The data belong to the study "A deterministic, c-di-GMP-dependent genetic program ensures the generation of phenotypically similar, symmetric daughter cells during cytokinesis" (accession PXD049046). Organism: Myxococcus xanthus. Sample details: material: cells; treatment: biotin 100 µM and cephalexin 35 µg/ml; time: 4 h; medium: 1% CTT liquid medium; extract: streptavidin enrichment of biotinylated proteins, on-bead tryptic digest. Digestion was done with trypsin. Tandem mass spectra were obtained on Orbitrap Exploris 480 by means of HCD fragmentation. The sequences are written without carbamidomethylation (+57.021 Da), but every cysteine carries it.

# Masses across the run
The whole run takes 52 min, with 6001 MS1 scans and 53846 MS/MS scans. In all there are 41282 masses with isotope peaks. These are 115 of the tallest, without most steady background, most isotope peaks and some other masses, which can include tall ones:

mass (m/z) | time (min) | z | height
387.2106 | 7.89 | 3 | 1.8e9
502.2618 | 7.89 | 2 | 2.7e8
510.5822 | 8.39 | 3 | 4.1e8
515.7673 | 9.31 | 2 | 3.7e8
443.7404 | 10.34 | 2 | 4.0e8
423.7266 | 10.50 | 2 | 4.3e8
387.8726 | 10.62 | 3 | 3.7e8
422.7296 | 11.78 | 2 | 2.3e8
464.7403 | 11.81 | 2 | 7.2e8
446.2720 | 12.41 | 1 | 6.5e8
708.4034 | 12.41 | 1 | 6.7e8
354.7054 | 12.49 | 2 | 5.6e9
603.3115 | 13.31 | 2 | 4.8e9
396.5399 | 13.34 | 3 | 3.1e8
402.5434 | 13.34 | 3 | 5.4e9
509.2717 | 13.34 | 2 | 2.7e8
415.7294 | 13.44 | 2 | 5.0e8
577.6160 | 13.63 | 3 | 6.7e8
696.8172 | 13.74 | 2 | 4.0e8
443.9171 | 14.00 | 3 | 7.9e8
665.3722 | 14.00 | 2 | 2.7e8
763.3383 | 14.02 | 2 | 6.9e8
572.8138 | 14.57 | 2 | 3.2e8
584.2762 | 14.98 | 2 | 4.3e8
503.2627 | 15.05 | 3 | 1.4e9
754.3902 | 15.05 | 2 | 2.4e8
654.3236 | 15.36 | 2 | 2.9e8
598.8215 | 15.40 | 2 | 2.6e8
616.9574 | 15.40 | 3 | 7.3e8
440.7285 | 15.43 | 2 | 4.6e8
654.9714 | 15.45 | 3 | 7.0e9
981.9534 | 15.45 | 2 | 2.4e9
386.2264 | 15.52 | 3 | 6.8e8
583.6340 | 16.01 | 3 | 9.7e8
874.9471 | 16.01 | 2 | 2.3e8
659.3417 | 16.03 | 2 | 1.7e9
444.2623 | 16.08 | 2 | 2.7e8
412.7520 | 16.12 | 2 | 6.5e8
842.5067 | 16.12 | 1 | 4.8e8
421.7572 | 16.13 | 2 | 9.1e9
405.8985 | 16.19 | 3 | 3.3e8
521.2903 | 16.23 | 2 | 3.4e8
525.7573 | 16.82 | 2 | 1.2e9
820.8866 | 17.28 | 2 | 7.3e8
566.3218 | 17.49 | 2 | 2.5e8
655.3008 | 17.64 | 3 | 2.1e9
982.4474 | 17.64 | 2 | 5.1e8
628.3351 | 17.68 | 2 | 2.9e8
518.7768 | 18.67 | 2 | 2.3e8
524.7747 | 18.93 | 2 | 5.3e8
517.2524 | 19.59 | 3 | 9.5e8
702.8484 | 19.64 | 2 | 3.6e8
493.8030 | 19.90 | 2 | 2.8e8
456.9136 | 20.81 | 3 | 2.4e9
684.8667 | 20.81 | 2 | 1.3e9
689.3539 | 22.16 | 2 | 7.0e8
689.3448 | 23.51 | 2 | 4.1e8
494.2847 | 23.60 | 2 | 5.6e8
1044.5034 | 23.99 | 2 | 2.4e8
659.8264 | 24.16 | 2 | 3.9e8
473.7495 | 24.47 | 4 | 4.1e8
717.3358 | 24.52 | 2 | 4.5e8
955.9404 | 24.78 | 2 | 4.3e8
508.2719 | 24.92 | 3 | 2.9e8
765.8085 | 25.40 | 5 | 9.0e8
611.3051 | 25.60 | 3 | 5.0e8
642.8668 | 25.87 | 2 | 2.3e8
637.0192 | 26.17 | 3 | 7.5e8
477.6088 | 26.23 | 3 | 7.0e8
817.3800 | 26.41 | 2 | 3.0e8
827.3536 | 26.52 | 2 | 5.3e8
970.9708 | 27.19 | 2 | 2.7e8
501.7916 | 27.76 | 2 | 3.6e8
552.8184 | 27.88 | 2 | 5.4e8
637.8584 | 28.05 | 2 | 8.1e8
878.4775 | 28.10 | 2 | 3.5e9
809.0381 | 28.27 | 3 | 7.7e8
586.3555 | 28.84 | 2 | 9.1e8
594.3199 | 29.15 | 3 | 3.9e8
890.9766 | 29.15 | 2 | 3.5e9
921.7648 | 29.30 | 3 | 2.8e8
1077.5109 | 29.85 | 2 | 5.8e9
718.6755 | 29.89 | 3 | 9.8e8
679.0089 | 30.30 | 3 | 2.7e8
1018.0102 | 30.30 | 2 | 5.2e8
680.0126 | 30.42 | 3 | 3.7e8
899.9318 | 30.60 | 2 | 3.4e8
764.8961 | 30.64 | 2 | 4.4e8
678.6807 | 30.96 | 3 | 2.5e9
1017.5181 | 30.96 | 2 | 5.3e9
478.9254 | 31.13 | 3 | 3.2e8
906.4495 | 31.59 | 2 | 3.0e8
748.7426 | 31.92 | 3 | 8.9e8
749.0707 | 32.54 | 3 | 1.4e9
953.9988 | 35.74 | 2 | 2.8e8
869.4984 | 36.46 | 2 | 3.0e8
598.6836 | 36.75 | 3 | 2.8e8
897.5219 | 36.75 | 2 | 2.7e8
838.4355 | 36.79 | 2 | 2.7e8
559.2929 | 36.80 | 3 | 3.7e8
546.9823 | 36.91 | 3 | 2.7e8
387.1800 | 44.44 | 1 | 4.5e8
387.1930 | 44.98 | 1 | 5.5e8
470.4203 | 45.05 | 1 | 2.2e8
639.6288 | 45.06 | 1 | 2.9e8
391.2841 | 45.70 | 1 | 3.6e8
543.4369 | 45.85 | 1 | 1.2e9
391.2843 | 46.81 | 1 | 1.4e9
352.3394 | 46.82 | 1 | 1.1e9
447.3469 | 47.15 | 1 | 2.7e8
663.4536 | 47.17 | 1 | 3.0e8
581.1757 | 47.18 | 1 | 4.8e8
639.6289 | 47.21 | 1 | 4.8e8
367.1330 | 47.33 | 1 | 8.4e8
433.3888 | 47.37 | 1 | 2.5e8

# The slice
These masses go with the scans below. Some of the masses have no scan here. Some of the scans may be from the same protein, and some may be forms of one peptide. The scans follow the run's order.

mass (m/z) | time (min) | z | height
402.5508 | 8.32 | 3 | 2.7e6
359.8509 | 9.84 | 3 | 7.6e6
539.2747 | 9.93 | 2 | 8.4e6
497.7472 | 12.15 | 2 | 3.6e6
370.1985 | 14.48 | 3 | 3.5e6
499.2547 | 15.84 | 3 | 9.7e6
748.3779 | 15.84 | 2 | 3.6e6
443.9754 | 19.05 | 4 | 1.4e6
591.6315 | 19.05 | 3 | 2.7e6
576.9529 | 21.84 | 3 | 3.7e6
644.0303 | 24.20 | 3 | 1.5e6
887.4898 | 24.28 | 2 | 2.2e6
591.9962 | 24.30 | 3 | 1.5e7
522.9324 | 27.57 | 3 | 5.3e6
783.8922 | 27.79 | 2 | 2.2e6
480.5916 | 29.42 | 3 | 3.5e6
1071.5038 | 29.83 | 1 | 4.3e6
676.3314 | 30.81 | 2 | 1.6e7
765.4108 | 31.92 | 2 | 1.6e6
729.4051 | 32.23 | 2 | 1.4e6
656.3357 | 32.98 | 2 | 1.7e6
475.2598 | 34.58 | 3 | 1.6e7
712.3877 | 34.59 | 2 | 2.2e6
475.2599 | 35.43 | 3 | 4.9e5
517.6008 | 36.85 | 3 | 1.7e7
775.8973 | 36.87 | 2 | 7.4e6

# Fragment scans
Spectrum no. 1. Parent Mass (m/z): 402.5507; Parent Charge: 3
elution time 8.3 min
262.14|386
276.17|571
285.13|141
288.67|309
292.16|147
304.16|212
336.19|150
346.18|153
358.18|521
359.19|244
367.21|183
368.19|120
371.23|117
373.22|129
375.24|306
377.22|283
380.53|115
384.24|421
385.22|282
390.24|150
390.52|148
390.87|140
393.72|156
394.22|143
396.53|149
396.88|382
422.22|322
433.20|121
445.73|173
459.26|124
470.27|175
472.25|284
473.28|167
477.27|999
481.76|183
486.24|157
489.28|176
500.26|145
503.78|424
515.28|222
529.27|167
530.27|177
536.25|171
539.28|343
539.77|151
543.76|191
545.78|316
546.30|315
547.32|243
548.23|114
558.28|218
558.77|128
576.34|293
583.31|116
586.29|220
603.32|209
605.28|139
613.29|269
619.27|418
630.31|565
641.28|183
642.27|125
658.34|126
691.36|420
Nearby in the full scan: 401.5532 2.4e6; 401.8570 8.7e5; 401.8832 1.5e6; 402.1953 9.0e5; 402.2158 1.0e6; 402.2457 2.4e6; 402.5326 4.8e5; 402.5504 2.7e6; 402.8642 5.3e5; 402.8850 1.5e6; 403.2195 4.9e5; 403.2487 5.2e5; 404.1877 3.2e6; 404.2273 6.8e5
Peak labels: y_2+ 262.14, y_3+ 390.24, y_4+ 477.27, y_5+ 576.34, y_5++ 288.67, y_6+ 691.36, y_6++ 346.18, y_9++ 481.76, y_10++ 539.28, b_5+ 515.28, b_6+ 630.31, b_10++ 530.27, y_4-H2O+ 459.26, y_7-H2O++ 393.72, y_7-NH3++ 394.22, b_6-NH3+ 613.29, parent-NH3+++ 396.88, parent++ 603.32
Possible sequences:
1) KDTGLDVSKDK [99%]
Protein: Chaperone protein DnaK (dnaK, Q1D7I0)

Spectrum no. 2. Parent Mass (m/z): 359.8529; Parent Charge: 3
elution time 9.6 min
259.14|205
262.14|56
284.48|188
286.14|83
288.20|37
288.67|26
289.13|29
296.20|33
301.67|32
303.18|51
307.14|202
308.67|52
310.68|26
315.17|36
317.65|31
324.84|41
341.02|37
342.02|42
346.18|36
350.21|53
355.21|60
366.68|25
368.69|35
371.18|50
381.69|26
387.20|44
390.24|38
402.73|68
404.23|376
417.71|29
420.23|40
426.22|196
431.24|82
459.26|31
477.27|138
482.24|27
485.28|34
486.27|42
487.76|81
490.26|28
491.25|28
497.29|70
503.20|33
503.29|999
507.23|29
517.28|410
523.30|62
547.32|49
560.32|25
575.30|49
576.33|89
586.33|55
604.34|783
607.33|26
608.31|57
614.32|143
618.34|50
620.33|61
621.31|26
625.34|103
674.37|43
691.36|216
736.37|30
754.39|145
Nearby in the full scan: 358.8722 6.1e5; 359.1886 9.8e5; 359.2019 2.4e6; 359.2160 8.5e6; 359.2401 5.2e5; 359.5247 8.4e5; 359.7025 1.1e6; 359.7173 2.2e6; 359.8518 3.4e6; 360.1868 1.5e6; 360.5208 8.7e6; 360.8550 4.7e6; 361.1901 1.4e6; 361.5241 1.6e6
Relative to scan 1, this peptide measures about 128.09 Da lighter. The peaks in common include scan 1's y_2+, y_4+, y_5+, y_5++, y_6+ and y_6++.
Peak labels: y_2+ 262.14, y_4+ 477.27, y_5+ 576.33, y_5++ 288.67, y_6+ 691.36, y_6++ 346.18, y_7++ 402.73, y_8++ 431.24, y_4-H2O+ 459.26
Possible sequences:
1) DTGLDVSKDK [90%]
Protein: Chaperone protein DnaK (dnaK, Q1D7I0)

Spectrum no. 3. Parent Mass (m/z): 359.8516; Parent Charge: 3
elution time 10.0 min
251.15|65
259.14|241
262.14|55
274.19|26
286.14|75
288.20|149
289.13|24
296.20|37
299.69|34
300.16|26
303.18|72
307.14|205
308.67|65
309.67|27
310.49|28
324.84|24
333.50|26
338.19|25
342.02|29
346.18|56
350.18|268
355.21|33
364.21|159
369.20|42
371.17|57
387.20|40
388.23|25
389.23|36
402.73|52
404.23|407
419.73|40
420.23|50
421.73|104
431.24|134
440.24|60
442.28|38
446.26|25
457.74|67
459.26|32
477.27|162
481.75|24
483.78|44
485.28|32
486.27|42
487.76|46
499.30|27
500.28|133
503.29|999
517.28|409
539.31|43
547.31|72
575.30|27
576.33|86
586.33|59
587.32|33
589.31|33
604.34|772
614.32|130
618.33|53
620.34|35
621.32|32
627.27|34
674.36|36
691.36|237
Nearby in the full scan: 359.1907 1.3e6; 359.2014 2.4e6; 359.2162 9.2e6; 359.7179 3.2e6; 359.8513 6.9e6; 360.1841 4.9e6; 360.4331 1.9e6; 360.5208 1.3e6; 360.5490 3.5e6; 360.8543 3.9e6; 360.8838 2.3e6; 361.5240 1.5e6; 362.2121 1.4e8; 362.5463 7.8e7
The same precursor as scan 2 and at about the same time. Recurring here: scan 2's y_2+, y_4+, y_5+, y_6+, y_6++, y_7++ and y_8++.
Peak labels: y_2+ 262.14, y_4+ 477.27, y_5+ 576.33, y_6+ 691.36, y_6++ 346.18, y_7++ 402.73, y_8++ 431.24, y_9++ 481.75, y_4-H2O+ 459.26
Possible sequences:
1) DTGLDVSKDK [90%]
Protein: Chaperone protein DnaK (dnaK, Q1D7I0)

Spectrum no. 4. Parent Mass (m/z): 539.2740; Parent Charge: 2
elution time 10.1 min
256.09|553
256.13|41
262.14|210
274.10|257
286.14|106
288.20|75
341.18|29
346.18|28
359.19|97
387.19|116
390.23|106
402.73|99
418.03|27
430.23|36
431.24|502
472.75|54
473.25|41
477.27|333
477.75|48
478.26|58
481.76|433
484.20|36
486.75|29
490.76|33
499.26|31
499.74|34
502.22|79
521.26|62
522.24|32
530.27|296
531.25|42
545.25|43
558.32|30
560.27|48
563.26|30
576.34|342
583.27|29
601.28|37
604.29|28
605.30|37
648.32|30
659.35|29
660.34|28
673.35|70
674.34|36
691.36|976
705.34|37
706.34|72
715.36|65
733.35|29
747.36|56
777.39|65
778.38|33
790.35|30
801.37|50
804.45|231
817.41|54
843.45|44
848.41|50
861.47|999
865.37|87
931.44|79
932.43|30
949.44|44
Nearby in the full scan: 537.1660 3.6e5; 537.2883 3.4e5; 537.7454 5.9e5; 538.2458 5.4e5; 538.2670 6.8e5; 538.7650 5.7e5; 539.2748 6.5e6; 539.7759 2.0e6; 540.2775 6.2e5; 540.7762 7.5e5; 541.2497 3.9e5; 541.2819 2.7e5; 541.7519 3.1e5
Same neutral mass as scan 3, in a different charge state and at about the same time. The peaks in common include scan 3's y_2+, y_4+, y_5+, y_6+, y_6++, y_7++, y_8++ and y_9++.
Peak labels: y_2+ 262.14, y_3+ 390.23, y_4+ 477.27, y_5+ 576.34, y_6+ 691.36, y_6++ 346.18, y_7+ 804.45, y_7++ 402.73, y_8+ 861.47, y_8++ 431.24, y_9++ 481.76, b_3+ 274.10, b_4+ 387.19, b_5+ 502.22, b_6+ 601.28, b_9+ 931.44, y_5-H2O+ 558.32, y_6-H2O+ 673.35, y_9-H2O++ 472.75, y_9-NH3++ 473.25, b_3-H2O+ 256.09, b_5-H2O+ 484.20, b_6-H2O+ 583.27, a_4+ 359.19, parent-H2O++ 530.27, GLD internal 286.14, DVSK internal 430.23
Possible sequences:
1) DTGLDVSKDK [99%]
Protein: Chaperone protein DnaK (dnaK, Q1D7I0)

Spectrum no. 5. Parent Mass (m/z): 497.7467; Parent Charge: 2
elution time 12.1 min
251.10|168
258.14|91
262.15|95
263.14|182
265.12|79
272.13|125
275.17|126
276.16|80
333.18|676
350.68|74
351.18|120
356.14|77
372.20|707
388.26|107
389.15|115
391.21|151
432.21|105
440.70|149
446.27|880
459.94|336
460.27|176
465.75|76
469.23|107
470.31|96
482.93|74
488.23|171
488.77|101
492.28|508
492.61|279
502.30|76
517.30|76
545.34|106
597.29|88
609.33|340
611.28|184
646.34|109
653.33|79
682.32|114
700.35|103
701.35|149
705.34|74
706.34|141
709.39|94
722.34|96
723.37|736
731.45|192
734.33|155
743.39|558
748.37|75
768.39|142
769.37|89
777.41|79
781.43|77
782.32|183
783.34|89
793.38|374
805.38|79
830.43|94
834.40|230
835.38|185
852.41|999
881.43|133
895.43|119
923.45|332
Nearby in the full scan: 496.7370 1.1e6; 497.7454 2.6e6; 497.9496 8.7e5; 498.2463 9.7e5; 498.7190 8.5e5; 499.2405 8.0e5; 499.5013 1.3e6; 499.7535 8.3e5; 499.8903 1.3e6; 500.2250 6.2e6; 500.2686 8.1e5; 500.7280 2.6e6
Peak labels: y_2+ 276.16, y_3+ 333.18, y_4+ 446.27, y_5+ 609.33, y_6+ 723.37, y_7+ 852.41, y_8+ 923.45, b_3+ 272.13, y_2-H2O+ 258.14, y_6-NH3+ 706.34, y_7-H2O+ 834.40, y_7-NH3+ 835.38
Possible sequences:
1) AAENYLGEK [99%]
Protein: Chaperone protein DnaK (dnaK, Q1D7I0)
Probable co-eluting peptide: YSPEELQK (2+, m/z 497.25): b_2+ 251.10, y_2+ 275.17, y_3+ 388.26, y_4+ 517.30, y_5+ 646.34, y_6+ 743.39, y_7+ 830.43

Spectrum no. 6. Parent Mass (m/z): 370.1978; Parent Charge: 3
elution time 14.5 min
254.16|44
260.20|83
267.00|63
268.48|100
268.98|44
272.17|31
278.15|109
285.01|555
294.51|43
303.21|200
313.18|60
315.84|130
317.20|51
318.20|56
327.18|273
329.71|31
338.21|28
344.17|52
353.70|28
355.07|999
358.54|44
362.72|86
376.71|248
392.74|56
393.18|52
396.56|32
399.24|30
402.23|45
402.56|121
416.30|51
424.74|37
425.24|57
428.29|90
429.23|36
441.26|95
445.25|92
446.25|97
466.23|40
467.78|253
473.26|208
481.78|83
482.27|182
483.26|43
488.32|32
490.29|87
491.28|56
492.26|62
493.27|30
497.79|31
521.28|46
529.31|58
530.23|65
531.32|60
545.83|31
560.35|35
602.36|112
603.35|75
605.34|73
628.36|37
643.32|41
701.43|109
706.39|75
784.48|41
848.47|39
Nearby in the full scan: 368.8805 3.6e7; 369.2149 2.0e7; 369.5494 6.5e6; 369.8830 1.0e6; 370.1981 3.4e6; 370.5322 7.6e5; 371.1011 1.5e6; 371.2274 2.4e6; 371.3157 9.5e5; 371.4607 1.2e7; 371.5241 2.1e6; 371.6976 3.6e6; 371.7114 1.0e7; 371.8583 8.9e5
Peak labels: y_2+ 272.17, y_8+ 848.47, y_8++ 424.74, y_9++ 473.26, y_9+++ 315.84, y_2-H2O+ 254.16
Possible sequences:
1) YPAYTGLAPR [50%]
Protein: DUF4175 domain-containing protein (BHS09_33060, A0AAE6G5R6), if the peptide is right

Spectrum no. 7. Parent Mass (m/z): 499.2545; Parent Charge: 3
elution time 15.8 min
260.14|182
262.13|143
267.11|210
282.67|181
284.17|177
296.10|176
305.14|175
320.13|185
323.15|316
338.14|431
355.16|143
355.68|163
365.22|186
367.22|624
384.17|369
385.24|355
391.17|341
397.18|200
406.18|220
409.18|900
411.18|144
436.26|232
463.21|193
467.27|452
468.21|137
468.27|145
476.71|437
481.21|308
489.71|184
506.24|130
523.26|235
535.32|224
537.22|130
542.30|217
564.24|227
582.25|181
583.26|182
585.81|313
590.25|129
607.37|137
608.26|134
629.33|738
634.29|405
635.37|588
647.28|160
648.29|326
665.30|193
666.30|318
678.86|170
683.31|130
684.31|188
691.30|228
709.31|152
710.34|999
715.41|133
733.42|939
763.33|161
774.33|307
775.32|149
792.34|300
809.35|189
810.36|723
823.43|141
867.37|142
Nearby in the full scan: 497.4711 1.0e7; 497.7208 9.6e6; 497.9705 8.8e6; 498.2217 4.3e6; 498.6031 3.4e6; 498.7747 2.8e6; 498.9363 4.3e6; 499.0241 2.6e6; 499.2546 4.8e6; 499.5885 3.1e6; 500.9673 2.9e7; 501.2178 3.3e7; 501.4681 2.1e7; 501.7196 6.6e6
Peak labels: y_3+ 365.22, y_4+ 436.26, y_5+ 535.32, y_7+ 733.42, y_7++ 367.22, b_2+ 267.11, b_3+ 338.14, b_4+ 409.18, b_5+ 506.24, b_6+ 634.29, b_7+ 763.33, y_7-H2O+ 715.41, b_3-H2O+ 320.13, b_4-H2O+ 391.17, PQE internal 355.16
Possible sequences:
1) EHAAPQEPTVAFAK [99%]
Protein: Bifunctional purine biosynthesis protein PurH (purH, Q1D898)

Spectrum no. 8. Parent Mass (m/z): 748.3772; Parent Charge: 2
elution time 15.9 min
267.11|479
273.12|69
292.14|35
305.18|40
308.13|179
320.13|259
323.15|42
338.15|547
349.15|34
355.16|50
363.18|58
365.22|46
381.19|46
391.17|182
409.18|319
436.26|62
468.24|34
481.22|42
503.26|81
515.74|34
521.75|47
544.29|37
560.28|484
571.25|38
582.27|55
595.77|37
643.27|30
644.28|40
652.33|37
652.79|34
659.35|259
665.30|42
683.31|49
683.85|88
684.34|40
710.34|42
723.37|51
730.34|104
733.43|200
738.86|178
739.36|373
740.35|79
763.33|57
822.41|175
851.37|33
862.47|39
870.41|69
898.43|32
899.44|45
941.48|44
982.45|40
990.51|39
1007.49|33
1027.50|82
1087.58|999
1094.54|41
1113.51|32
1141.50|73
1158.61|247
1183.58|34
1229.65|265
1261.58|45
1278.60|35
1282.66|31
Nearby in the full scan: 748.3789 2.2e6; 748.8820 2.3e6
Same neutral mass as scan 7, at another charge and at about the same time. The peaks in common include that scan's b_2+, b_3+, b_4+, b_7+, y_3+, y_4+ and y_7+.
Peak labels: y_3+ 365.22, y_4+ 436.26, y_7+ 733.43, y_8+ 862.47, y_9+ 990.51, y_10+ 1087.58, y_10++ 544.29, y_11+ 1158.61, y_12+ 1229.65, y_13++ 683.85, b_2+ 267.11, b_3+ 338.15, b_4+ 409.18, b_7+ 763.33, b_9++ 481.22, b_12+ 1278.60, b_3-H2O+ 320.13, b_4-H2O+ 391.17, b_10-H2O++ 521.75, b_11-H2O+ 1113.51, b_12-NH3+ 1261.58, a_4+ 381.19, parent-H2O++ 739.36, PQE internal 355.16, PQEPTV internal 652.33
Possible sequences:
1) EHAAPQEPTVAFAK [99%]
Protein: Bifunctional purine biosynthesis protein PurH (purH, Q1D898)

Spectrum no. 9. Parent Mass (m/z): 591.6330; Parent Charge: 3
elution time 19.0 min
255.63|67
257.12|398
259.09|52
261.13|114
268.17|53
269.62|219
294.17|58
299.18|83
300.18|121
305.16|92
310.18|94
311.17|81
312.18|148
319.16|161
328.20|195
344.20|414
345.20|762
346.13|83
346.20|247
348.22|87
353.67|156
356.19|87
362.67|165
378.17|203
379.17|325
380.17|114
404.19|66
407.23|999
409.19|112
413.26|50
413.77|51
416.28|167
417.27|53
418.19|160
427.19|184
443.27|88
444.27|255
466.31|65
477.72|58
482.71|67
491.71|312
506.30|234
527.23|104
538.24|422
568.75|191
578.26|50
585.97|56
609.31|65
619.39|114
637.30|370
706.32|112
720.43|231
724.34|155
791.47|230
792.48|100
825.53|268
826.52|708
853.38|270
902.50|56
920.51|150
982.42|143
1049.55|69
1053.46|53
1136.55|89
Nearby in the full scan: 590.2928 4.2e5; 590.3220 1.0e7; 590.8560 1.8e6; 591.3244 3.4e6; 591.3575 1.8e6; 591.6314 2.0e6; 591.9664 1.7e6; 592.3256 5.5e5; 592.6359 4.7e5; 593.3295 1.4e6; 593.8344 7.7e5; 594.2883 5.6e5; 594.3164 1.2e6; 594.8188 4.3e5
Peak labels: y_2+ 310.18, y_3+ 407.23, y_4+ 506.30, y_6+ 720.43, y_7+ 791.47, y_8+ 920.51, y_9+ 1049.55, b_2+ 294.17, b_4+ 538.24, b_4++ 269.62, b_5+ 637.30, b_5++ 319.16, b_6+ 724.34, b_6++ 362.67, b_7+ 853.38, b_7++ 427.19, b_8+ 982.42, b_8++ 491.71, b_9+ 1053.46, b_9++ 527.23, y_8-H2O+ 902.50, b_6-H2O+ 706.32, b_6-H2O++ 353.67, b_7-H2O++ 418.19, b_8-H2O++ 482.71, b_10-H2O++ 568.75, a_5+ 609.31, EE internal 259.09, PY internal 261.13, SEE internal 346.13
Possible sequences:
1) RHDEVSEEATLVPYK [99%]
Protein: Chaperone protein DnaK (dnaK, Q1D7I0)

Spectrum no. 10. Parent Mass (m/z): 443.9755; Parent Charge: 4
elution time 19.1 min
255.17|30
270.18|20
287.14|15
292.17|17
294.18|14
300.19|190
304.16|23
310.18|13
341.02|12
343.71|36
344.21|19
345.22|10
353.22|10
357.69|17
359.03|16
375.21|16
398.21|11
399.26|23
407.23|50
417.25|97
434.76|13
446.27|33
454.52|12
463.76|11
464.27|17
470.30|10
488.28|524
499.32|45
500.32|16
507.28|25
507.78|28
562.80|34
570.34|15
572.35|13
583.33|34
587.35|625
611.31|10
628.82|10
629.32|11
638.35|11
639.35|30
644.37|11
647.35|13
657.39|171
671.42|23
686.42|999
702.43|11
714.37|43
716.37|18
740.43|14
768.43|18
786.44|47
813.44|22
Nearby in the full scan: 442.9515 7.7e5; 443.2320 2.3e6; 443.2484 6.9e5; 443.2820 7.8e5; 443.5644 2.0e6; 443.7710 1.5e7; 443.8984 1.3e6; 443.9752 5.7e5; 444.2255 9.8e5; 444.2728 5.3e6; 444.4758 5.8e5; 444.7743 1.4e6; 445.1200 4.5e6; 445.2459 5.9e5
Peak labels: y_2+ 310.18, y_3+ 407.23
Possible sequences:
1) RHDEVSEEATLVPYK [60%]
Protein: Chaperone protein DnaK (dnaK, Q1D7I0), if the peptide is right
Probable co-eluting peptide: SIVVAIER (2+, m/z 443.77): b_3+ 300.19, y_2+ 304.16, b_4+ 399.26, y_3+ 417.25, b_5+ 470.30, y_4+ 488.28, y_5+ 587.35, y_6+ 686.42

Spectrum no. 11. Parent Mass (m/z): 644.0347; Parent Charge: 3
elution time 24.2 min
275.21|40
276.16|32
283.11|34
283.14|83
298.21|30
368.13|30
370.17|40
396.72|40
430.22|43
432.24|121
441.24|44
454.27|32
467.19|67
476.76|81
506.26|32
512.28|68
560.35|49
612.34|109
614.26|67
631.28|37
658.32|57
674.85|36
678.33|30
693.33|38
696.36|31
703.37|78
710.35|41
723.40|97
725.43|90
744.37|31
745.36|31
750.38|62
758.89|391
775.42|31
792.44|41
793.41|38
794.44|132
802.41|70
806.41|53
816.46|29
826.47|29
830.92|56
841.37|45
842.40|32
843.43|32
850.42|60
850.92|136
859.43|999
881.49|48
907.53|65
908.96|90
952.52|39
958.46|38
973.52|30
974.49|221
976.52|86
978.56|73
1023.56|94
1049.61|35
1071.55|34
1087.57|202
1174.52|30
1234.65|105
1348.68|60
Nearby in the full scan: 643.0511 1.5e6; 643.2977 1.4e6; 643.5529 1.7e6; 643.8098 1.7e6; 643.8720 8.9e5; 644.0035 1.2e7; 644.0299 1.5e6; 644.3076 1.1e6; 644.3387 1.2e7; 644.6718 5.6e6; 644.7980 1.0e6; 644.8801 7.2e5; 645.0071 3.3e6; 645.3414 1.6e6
Peak labels: y_2+ 275.21, y_5+ 560.35, y_6+ 723.40, y_7+ 794.44, y_8+ 907.53, y_8++ 454.27, y_9+ 978.56, y_10+ 1049.61, b_5+ 612.34, b_8+ 881.49, b_8++ 441.24, b_9+ 952.52, b_9++ 476.76, b_10+ 1023.56, b_10++ 512.28, b_7-H2O+ 792.44, b_7-NH3+ 793.41, b_7-H2O++ 396.72, b_8-H2O++ 432.24
Possible sequences:
1) RIVNEPTAAALAYGLDKK [90%]
Protein: Chaperone protein DnaK (dnaK, Q1D7I0)
Probable co-eluting peptide: LVGGSPANFLDVGGGANKEK (3+, m/z 644.01): y_2+ 276.16, b_8+ 696.36, y_7+ 703.37, b_9+ 843.43, y_10+ 974.49, b_11+ 1071.55, y_11+ 1087.57, y_12+ 1234.65, y_13+ 1348.68

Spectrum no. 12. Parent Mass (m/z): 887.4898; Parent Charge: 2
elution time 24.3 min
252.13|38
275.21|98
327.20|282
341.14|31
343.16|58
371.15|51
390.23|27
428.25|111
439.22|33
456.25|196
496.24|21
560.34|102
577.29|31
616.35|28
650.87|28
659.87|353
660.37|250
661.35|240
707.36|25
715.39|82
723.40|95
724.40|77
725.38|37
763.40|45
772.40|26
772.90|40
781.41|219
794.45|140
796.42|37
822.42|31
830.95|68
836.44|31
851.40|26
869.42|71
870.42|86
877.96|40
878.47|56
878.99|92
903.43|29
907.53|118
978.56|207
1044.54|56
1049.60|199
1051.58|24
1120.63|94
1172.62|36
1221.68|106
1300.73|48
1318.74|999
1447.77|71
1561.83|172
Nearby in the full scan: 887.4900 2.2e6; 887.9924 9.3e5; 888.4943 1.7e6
Relative to scan 11, this peptide measures about 156.12 Da lighter. Recurring here: scan 11's y_2+, y_5+, y_6+, y_7+, y_8+, y_9+ and y_10+. Shifted by that mass: that scan's b_8+ to 725.38 (b_7+ here).
Peak labels: y_2+ 275.21, y_3+ 390.23, y_5+ 560.34, y_6+ 723.40, y_7+ 794.45, y_8+ 907.53, y_9+ 978.56, y_10+ 1049.60, y_11+ 1120.63, y_12+ 1221.68, y_13+ 1318.74, y_13++ 659.87, y_14+ 1447.77, y_14++ 724.40, y_15+ 1561.83, y_15++ 781.41, y_16++ 830.95, b_3+ 327.20, b_4+ 456.25, b_7+ 725.38, b_8+ 796.42, b_11+ 1051.58, y_13-H2O+ 1300.73, y_13-H2O++ 650.87, y_14-H2O++ 715.39, y_15-H2O++ 772.40, y_15-NH3++ 772.90, y_16-NH3++ 822.42, b_4-NH3+ 439.22, a_4+ 428.25, parent-H2O++ 878.47, VNE internal 343.16
Possible sequences:
1) IVNEPTAAALAYGLDKK [99%]
Protein: Chaperone protein DnaK (dnaK, Q1D7I0)

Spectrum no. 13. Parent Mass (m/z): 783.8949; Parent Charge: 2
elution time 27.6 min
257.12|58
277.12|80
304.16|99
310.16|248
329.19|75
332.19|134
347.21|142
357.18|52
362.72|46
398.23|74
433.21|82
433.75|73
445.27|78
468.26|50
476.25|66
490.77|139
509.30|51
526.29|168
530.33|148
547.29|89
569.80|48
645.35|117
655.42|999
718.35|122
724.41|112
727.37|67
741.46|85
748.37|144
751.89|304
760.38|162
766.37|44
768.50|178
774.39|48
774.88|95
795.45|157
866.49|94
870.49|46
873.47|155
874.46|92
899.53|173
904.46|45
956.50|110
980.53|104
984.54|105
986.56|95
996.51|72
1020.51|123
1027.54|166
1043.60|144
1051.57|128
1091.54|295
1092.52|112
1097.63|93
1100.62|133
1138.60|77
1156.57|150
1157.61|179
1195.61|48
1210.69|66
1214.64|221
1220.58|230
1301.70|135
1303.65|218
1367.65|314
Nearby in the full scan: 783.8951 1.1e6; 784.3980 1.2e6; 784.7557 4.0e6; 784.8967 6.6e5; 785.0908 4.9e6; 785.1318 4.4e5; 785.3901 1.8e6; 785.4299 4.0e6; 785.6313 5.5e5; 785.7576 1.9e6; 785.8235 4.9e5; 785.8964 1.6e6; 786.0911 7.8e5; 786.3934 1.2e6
Peak labels: y_2+ 304.16, y_4+ 530.33, y_5+ 645.35, y_6+ 760.38, y_7+ 873.47, y_8+ 1020.51, y_9+ 1091.54, y_10+ 1220.58, y_11+ 1367.65, y_12++ 748.37, b_3+ 347.21, b_4+ 476.25, b_5+ 547.29, y_8-CH4SO+ 956.50, y_9-CH4SO+ 1027.54, y_11-CH4SO+ 1303.65, parent-CH4SO++ 751.89, parent-H2O++ 774.88
Possible sequences:
1) AKFEAM[+15.9949]IDDLIER [99%]
Protein: Chaperone protein DnaK (dnaK, Q1D7I0)

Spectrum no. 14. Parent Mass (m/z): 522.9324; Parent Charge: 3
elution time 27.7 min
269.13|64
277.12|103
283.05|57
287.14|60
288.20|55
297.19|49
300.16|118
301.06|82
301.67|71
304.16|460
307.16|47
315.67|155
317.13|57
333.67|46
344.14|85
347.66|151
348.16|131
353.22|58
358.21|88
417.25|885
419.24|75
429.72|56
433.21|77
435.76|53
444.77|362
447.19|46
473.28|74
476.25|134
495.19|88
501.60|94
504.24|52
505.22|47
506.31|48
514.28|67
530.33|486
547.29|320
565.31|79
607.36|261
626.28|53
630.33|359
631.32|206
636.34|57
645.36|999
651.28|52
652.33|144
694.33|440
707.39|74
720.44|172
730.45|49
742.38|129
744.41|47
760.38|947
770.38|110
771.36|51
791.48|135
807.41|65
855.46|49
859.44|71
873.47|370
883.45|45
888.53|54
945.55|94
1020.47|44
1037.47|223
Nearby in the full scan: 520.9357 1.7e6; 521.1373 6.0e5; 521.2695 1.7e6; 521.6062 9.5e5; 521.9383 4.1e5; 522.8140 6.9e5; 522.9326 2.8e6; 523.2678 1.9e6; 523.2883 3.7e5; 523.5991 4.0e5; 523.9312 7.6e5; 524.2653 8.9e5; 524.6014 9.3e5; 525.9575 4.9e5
The same neutral mass as scan 13, in a different charge state and at about the same time. The peaks in common include that scan's b_4+, b_5+, y_2+, y_4+, y_5+, y_6+ and y_7+.
Peak labels: y_2+ 304.16, y_3+ 417.25, y_4+ 530.33, y_5+ 645.36, y_6+ 760.38, y_7+ 873.47, b_4+ 476.25, b_5+ 547.29, b_6+ 694.33, b_6++ 347.66, b_7+ 807.41, b_9+ 1037.47, y_2-NH3+ 287.14, y_6-H2O+ 742.38, y_7-H2O+ 855.46, b_6-CH4SO+ 630.33, parent-CH4SO+++ 501.60, FE internal 277.12, IDD internal 344.14, AM[+15.9949]ID internal 447.19
Possible sequences:
1) AKFEAM[+15.9949]IDDLIER [99%]
Protein: Chaperone protein DnaK (dnaK, Q1D7I0)

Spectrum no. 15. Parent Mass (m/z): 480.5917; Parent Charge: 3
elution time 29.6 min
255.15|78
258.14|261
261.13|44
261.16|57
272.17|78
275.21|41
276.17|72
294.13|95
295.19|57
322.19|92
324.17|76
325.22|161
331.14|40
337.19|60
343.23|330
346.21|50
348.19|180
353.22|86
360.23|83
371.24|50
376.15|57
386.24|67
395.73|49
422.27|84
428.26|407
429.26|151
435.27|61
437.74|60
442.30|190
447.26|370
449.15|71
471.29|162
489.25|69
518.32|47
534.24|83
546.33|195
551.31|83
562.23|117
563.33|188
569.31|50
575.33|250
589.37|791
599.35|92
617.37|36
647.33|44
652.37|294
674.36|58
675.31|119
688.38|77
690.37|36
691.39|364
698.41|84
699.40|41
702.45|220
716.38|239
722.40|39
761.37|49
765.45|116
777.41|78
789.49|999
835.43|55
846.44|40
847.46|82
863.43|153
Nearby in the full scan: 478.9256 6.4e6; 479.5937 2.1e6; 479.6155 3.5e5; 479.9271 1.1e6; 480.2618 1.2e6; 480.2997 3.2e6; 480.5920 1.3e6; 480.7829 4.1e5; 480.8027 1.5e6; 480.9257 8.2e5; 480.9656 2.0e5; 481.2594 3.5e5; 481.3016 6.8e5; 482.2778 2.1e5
Peak labels: y_2+ 275.21, y_3+ 422.27, y_5+ 652.37, y_6+ 765.45, b_2+ 261.13, b_3+ 376.15, b_4+ 562.23, b_5+ 675.31, b_10++ 647.33, a_4+ 534.24
Possible sequences:
1) IM[+15.9949]DWLITEFKK [90%]
Protein: Chaperone protein DnaK (dnaK, Q1D7I0)

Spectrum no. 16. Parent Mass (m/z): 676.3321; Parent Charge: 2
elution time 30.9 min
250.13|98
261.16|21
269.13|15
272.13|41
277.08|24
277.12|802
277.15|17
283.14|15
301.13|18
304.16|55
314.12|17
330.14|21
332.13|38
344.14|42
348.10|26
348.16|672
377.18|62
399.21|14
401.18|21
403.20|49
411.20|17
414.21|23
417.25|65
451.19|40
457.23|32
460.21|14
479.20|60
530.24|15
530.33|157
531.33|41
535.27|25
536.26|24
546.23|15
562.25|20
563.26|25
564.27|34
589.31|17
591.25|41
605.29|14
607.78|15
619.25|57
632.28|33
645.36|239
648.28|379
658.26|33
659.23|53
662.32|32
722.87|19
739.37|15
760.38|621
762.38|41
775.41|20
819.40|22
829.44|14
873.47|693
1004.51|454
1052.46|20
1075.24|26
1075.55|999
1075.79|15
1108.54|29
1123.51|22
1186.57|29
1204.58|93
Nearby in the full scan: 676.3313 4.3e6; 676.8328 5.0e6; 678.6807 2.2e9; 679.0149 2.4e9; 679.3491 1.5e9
Against scan 13, this peptide measures about 215.13 Da lighter. Recurring here: scan 13's y_2+, y_4+, y_5+, y_6+ and y_7+.
Peak labels: y_2+ 304.16, y_3+ 417.25, y_4+ 530.33, y_5+ 645.36, y_6+ 760.38, y_7+ 873.47, y_8+ 1004.51, y_9+ 1075.55, y_10+ 1204.58, b_2+ 277.12, b_3+ 348.16, b_4+ 479.20, y_10-H2O+ 1186.57, b_3-H2O+ 330.14, EAM-H2O internal 314.12, EAM internal 332.13, IDD internal 344.14, IDDL internal 457.23
Possible sequences:
1) FEAMIDDLIER [99%]
Protein: Chaperone protein DnaK (dnaK, Q1D7I0)

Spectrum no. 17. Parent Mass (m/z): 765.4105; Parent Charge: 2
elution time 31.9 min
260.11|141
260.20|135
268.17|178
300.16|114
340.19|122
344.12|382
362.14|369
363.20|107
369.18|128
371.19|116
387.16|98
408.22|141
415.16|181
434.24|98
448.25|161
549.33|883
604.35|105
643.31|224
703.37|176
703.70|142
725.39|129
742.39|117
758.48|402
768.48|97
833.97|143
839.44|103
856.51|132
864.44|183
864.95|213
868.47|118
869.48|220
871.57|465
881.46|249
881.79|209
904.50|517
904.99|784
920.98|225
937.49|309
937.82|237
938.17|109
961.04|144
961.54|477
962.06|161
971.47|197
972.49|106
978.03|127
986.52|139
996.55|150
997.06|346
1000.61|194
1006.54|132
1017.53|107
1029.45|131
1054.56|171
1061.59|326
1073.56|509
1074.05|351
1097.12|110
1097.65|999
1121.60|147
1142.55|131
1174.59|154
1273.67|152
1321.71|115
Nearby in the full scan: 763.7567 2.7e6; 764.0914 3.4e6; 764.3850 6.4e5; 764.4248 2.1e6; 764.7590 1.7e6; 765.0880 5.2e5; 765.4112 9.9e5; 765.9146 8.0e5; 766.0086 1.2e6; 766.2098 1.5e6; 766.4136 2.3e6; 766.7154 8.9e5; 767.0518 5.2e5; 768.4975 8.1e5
Peak labels: y_2+ 260.20, y_7+ 758.48, y_8+ 871.57, y_9+ 1000.61, y_10+ 1097.65, y_10++ 549.33, b_3+ 362.14, b_3-H2O+ 344.12, b_4-H2O+ 415.16, PEI internal 340.19
Possible sequences:
1) [-17.0265]-QYSAPEISAQVLLK [90%]
Protein: Chaperone protein DnaK (dnaK, Q1D7I0)
Probable co-eluting peptide: VAAPPPAATPAAPAPAAEKPVEKPGHQVTSPFVGTFYR (5+, m/z 765.81): b_7+ 604.35, y_6+ 742.39, y_8+ 986.52, y_10+ 1174.59, y_11+ 1273.67

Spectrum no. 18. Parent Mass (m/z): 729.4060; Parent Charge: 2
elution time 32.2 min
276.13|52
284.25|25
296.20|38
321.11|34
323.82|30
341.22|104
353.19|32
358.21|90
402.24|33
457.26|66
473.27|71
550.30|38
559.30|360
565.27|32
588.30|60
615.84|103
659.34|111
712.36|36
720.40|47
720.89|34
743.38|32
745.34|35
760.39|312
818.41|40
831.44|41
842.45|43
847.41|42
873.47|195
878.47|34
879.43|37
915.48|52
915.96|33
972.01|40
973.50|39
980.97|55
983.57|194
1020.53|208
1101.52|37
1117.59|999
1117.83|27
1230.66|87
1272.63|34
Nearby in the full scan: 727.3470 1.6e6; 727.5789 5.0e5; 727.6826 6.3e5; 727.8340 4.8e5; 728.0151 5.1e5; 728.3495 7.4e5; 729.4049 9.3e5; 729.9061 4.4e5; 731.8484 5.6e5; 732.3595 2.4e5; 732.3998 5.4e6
Peak labels: y_4+ 402.24, y_5+ 473.27, y_6+ 588.30, y_7+ 659.34, y_8+ 760.39, y_9+ 873.47, y_10+ 1020.53, y_11+ 1117.59, y_11++ 559.30, y_12+ 1230.66, y_12++ 615.84, b_3+ 341.22, parent-H2O++ 720.40, parent-NH3++ 720.89, LPF internal 358.21
Possible sequences:
1) INLPFLTADATGPK [99%]
Protein: Chaperone protein DnaK (dnaK, Q1D7I0)

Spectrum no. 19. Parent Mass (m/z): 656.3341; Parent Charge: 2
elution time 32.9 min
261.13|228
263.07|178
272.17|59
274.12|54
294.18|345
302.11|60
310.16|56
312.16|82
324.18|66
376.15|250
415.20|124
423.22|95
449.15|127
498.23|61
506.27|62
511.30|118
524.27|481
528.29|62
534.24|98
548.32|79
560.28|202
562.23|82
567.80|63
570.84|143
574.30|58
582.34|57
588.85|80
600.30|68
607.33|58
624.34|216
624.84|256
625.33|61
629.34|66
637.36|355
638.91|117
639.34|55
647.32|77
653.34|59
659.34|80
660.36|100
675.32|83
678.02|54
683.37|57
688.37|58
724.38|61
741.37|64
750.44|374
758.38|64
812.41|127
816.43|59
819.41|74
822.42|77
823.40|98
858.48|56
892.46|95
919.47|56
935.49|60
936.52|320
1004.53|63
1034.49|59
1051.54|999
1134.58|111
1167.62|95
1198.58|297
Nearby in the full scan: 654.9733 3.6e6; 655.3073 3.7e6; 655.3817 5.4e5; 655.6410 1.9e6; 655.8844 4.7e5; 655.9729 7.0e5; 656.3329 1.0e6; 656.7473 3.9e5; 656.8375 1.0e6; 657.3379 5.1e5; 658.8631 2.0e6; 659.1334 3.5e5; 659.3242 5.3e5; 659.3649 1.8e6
Relative to scan 15, this peptide measures about 128.10 Da lighter. Shared peaks include that scan's b_2+, b_3+, b_4+ and b_5+. Shifted by that mass: that scan's y_3+ to 294.18 (y_2+ here), y_5+ to 524.27 (y_4+ here), y_6+ to 637.36 (y_5+ here).
Peak labels: y_2+ 294.18, y_3+ 423.22, y_4+ 524.27, y_5+ 637.36, y_6+ 750.44, y_7+ 936.52, y_8+ 1051.54, y_9+ 1198.58, b_2+ 261.13, b_3+ 376.15, b_4+ 562.23, b_5+ 675.32, y_4-H2O+ 506.27, y_9-CH4SO+ 1134.58, b_3-CH4SO+ 312.16, b_4-CH4SO+ 498.23, a_4+ 534.24, a_5+ 647.32, parent-CH4SO++ 624.34, M[+15.9949]D internal 263.07, DW-CO internal 274.12, DW internal 302.11, DWL internal 415.20, M[+15.9949]DW internal 449.15, DWLI internal 528.29, parent-CH4SO++ isotope 624.84
Possible sequences:
1) IM[+15.9949]DWLITEFK [99%]
Protein: Chaperone protein DnaK (dnaK, Q1D7I0)

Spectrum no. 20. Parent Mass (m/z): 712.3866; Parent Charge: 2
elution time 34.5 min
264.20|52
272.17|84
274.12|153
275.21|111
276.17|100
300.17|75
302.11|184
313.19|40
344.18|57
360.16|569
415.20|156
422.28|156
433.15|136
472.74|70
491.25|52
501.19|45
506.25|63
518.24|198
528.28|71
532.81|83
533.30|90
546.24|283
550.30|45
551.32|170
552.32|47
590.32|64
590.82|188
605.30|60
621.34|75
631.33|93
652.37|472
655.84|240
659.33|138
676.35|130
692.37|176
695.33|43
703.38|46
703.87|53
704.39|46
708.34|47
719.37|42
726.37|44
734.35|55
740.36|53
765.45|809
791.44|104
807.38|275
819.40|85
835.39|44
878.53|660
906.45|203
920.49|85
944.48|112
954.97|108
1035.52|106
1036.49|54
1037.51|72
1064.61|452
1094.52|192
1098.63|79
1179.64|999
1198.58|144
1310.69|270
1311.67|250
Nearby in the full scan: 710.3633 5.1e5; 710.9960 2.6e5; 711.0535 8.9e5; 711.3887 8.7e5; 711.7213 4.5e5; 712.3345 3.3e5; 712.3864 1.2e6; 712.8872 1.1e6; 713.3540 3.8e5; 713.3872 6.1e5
Against scan 15, the neutral mass is about 15.99 Da lighter. The peaks in common include that scan's y_2+, y_3+, y_5+ and y_6+. Shifted by that mass: that scan's b_3+ to 360.16, b_4+ to 546.24, b_5+ to 659.33.
Peak labels: y_2+ 275.21, y_3+ 422.28, y_4+ 551.32, y_5+ 652.37, y_6+ 765.45, y_7+ 878.53, y_8+ 1064.61, y_8++ 532.81, y_9+ 1179.64, y_9++ 590.32, y_10+ 1310.69, y_10++ 655.84, b_3+ 360.16, b_4+ 546.24, b_5+ 659.33, y_4-H2O+ 533.30, a_4+ 518.24, a_5+ 631.33, parent-H2O++ 703.38, parent-NH3++ 703.87, WL-CO internal 272.17, DW-CO internal 274.12, FK internal 276.17, WL internal 300.17, DW internal 302.11, ITE internal 344.18, DWL internal 415.20, MDW internal 433.15, ITEF internal 491.25, DWLI internal 528.28
Possible sequences:
1) IMDWLITEFKK [99%]
Protein: Chaperone protein DnaK (dnaK, Q1D7I0)
Probable co-eluting peptide: LNYDEVAAFLDR (2+, m/z 713.35): y_4+ 550.30, y_5+ 621.34, y_6+ 692.37, y_7+ 791.44, y_9+ 1035.52, y_10+ 1198.58

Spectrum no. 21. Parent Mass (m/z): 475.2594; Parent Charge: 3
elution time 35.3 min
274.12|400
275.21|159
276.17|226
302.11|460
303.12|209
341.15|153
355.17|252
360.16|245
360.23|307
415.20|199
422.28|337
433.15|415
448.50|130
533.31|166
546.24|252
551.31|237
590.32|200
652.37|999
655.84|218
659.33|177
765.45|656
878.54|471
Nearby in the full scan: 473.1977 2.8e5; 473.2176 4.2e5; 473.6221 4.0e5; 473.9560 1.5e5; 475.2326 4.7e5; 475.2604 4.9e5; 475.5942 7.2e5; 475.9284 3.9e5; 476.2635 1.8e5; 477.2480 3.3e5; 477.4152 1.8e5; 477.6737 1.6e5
The same neutral mass as scan 20, in a different charge state. Recurring here: scan 20's b_3+, b_4+, y_2+, y_3+, y_5+, y_6+, y_7+ and y_10++.
Peak labels: y_2+ 275.21, y_3+ 422.28, y_5+ 652.37, y_6+ 765.45, y_7+ 878.54, y_10++ 655.84, b_3+ 360.16, b_4+ 546.24, y_4-H2O+ 533.31, DW-CO internal 274.12, FK internal 276.17, DW internal 302.11, DWL internal 415.20, MDW internal 433.15
Possible sequences:
1) IMDWLITEFKK [99%]
Protein: Chaperone protein DnaK (dnaK, Q1D7I0)

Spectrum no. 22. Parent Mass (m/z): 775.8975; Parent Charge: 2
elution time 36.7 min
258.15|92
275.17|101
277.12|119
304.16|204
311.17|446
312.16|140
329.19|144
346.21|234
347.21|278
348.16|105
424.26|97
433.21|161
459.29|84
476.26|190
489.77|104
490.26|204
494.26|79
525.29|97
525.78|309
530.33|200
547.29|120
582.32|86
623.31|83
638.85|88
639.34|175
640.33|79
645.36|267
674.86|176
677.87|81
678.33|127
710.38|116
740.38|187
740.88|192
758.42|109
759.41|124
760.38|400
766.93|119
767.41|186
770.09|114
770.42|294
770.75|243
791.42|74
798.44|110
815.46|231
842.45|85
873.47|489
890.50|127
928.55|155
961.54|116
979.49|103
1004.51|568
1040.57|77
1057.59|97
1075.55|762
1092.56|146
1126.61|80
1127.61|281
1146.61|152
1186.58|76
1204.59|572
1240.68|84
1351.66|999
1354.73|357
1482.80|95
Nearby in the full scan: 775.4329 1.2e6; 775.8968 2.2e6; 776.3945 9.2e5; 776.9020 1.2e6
Relative to scan 13, the neutral mass is about 15.99 Da lighter. Shared peaks include scan 13's b_3+, b_4+, b_5+, y_2+, y_4+, y_5+, y_6+ and y_7+. Moved by the same mass, divided by the ion's charge: that scan's y_8+ to 1004.51, y_9+ to 1075.55, y_10+ to 1204.59, y_11+ to 1351.66, y_12++ to 740.38.
Peak labels: y_2+ 304.16, y_4+ 530.33, y_5+ 645.36, y_6+ 760.38, y_7+ 873.47, y_8+ 1004.51, y_9+ 1075.55, y_10+ 1204.59, y_11+ 1351.66, y_12++ 740.38, b_3+ 347.21, b_4+ 476.26, b_5+ 547.29, b_6+ 678.33, b_7+ 791.42, y_10-H2O+ 1186.58, b_3-H2O+ 329.19, FE internal 277.12, FEA internal 348.16, y_12++ isotope 740.88
Possible sequences:
1) AKFEAMIDDLIER [99%]
Protein: Chaperone protein DnaK (dnaK, Q1D7I0)

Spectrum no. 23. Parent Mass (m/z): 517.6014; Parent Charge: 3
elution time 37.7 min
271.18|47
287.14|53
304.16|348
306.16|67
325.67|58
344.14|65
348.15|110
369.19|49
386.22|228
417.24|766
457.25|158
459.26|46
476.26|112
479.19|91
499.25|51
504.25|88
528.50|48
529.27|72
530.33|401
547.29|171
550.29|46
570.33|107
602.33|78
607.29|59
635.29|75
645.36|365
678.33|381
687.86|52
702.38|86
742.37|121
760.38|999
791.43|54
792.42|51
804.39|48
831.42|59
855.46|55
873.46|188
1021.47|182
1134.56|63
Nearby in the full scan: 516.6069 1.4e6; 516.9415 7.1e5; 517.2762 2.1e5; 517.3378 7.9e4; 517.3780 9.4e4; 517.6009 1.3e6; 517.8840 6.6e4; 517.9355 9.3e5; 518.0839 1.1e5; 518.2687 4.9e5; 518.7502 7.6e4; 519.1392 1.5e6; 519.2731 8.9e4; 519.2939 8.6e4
Same neutral mass as scan 22, at another charge. The peaks in common include that scan's b_5+, b_6+, b_7+, y_2+, y_4+, y_5+, y_6+ and y_7+.
Peak labels: y_2+ 304.16, y_3+ 417.24, y_4+ 530.33, y_5+ 645.36, y_6+ 760.38, y_7+ 873.46, b_4+ 476.26, b_5+ 547.29, b_6+ 678.33, b_7+ 791.43, b_9+ 1021.47, b_10+ 1134.56, y_2-NH3+ 287.14, y_6-H2O+ 742.37, y_7-H2O+ 855.46, b_5-H2O+ 529.27, IDD internal 344.14, FEA internal 348.15, FEAM internal 479.19
Possible sequences:
1) AKFEAMIDDLIER [99%]
Protein: Chaperone protein DnaK (dnaK, Q1D7I0)

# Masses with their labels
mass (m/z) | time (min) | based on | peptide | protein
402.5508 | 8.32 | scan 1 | KDTGLDVSKDK | dnaK
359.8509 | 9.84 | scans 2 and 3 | DTGLDVSKDK | dnaK
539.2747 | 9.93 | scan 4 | DTGLDVSKDK | dnaK
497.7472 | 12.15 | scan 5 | AAENYLGEK | dnaK
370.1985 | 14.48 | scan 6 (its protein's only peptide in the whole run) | YPAYTGLAPR (only a guess) | DUF4175 domain-containing protein (A0AAE6G5R6), if the peptide is right (rests on one peptide)
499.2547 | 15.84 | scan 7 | EHAAPQEPTVAFAK | purH
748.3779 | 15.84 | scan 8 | EHAAPQEPTVAFAK | purH
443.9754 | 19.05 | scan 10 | RHDEVSEEATLVPYK (uncertain) | dnaK, if the peptide is right
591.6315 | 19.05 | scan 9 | RHDEVSEEATLVPYK | dnaK
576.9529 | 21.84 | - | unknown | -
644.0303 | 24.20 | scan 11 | RIVNEPTAAALAYGLDKK | dnaK
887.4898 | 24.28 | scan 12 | IVNEPTAAALAYGLDKK | dnaK
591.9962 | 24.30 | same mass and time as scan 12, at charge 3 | IVNEPTAAALAYGLDKK | dnaK
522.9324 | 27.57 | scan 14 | AKFEAM[+15.9949]IDDLIER | dnaK
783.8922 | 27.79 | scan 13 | AKFEAM[+15.9949]IDDLIER | dnaK
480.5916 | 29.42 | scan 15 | IM[+15.9949]DWLITEFKK | dnaK
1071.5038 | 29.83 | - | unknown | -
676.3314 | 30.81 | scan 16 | FEAMIDDLIER | dnaK
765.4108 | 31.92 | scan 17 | [-17.0265]-QYSAPEISAQVLLK | dnaK
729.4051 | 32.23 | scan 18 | INLPFLTADATGPK | dnaK
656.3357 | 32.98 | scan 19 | IM[+15.9949]DWLITEFK | dnaK
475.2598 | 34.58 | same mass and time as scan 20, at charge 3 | IMDWLITEFKK | dnaK
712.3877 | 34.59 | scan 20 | IMDWLITEFKK | dnaK
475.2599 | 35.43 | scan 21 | IMDWLITEFKK | dnaK
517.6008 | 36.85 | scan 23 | AKFEAMIDDLIER | dnaK
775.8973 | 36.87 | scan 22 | AKFEAMIDDLIER | dnaK

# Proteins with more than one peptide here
- Scans 1, 2, 3, 4, 5, 9, 11, 12, 13, 14, 15, 16, 17, 18, 19, 20, 21, 22 and 23: 12 peptides of Chaperone protein DnaK (dnaK, Q1D7I0). These scans cover residues 76-90, 107-120, 124-132, 165-182, 229-249, 274-287 and 296-308 of its 636 residues. Scan 10 may belong here too.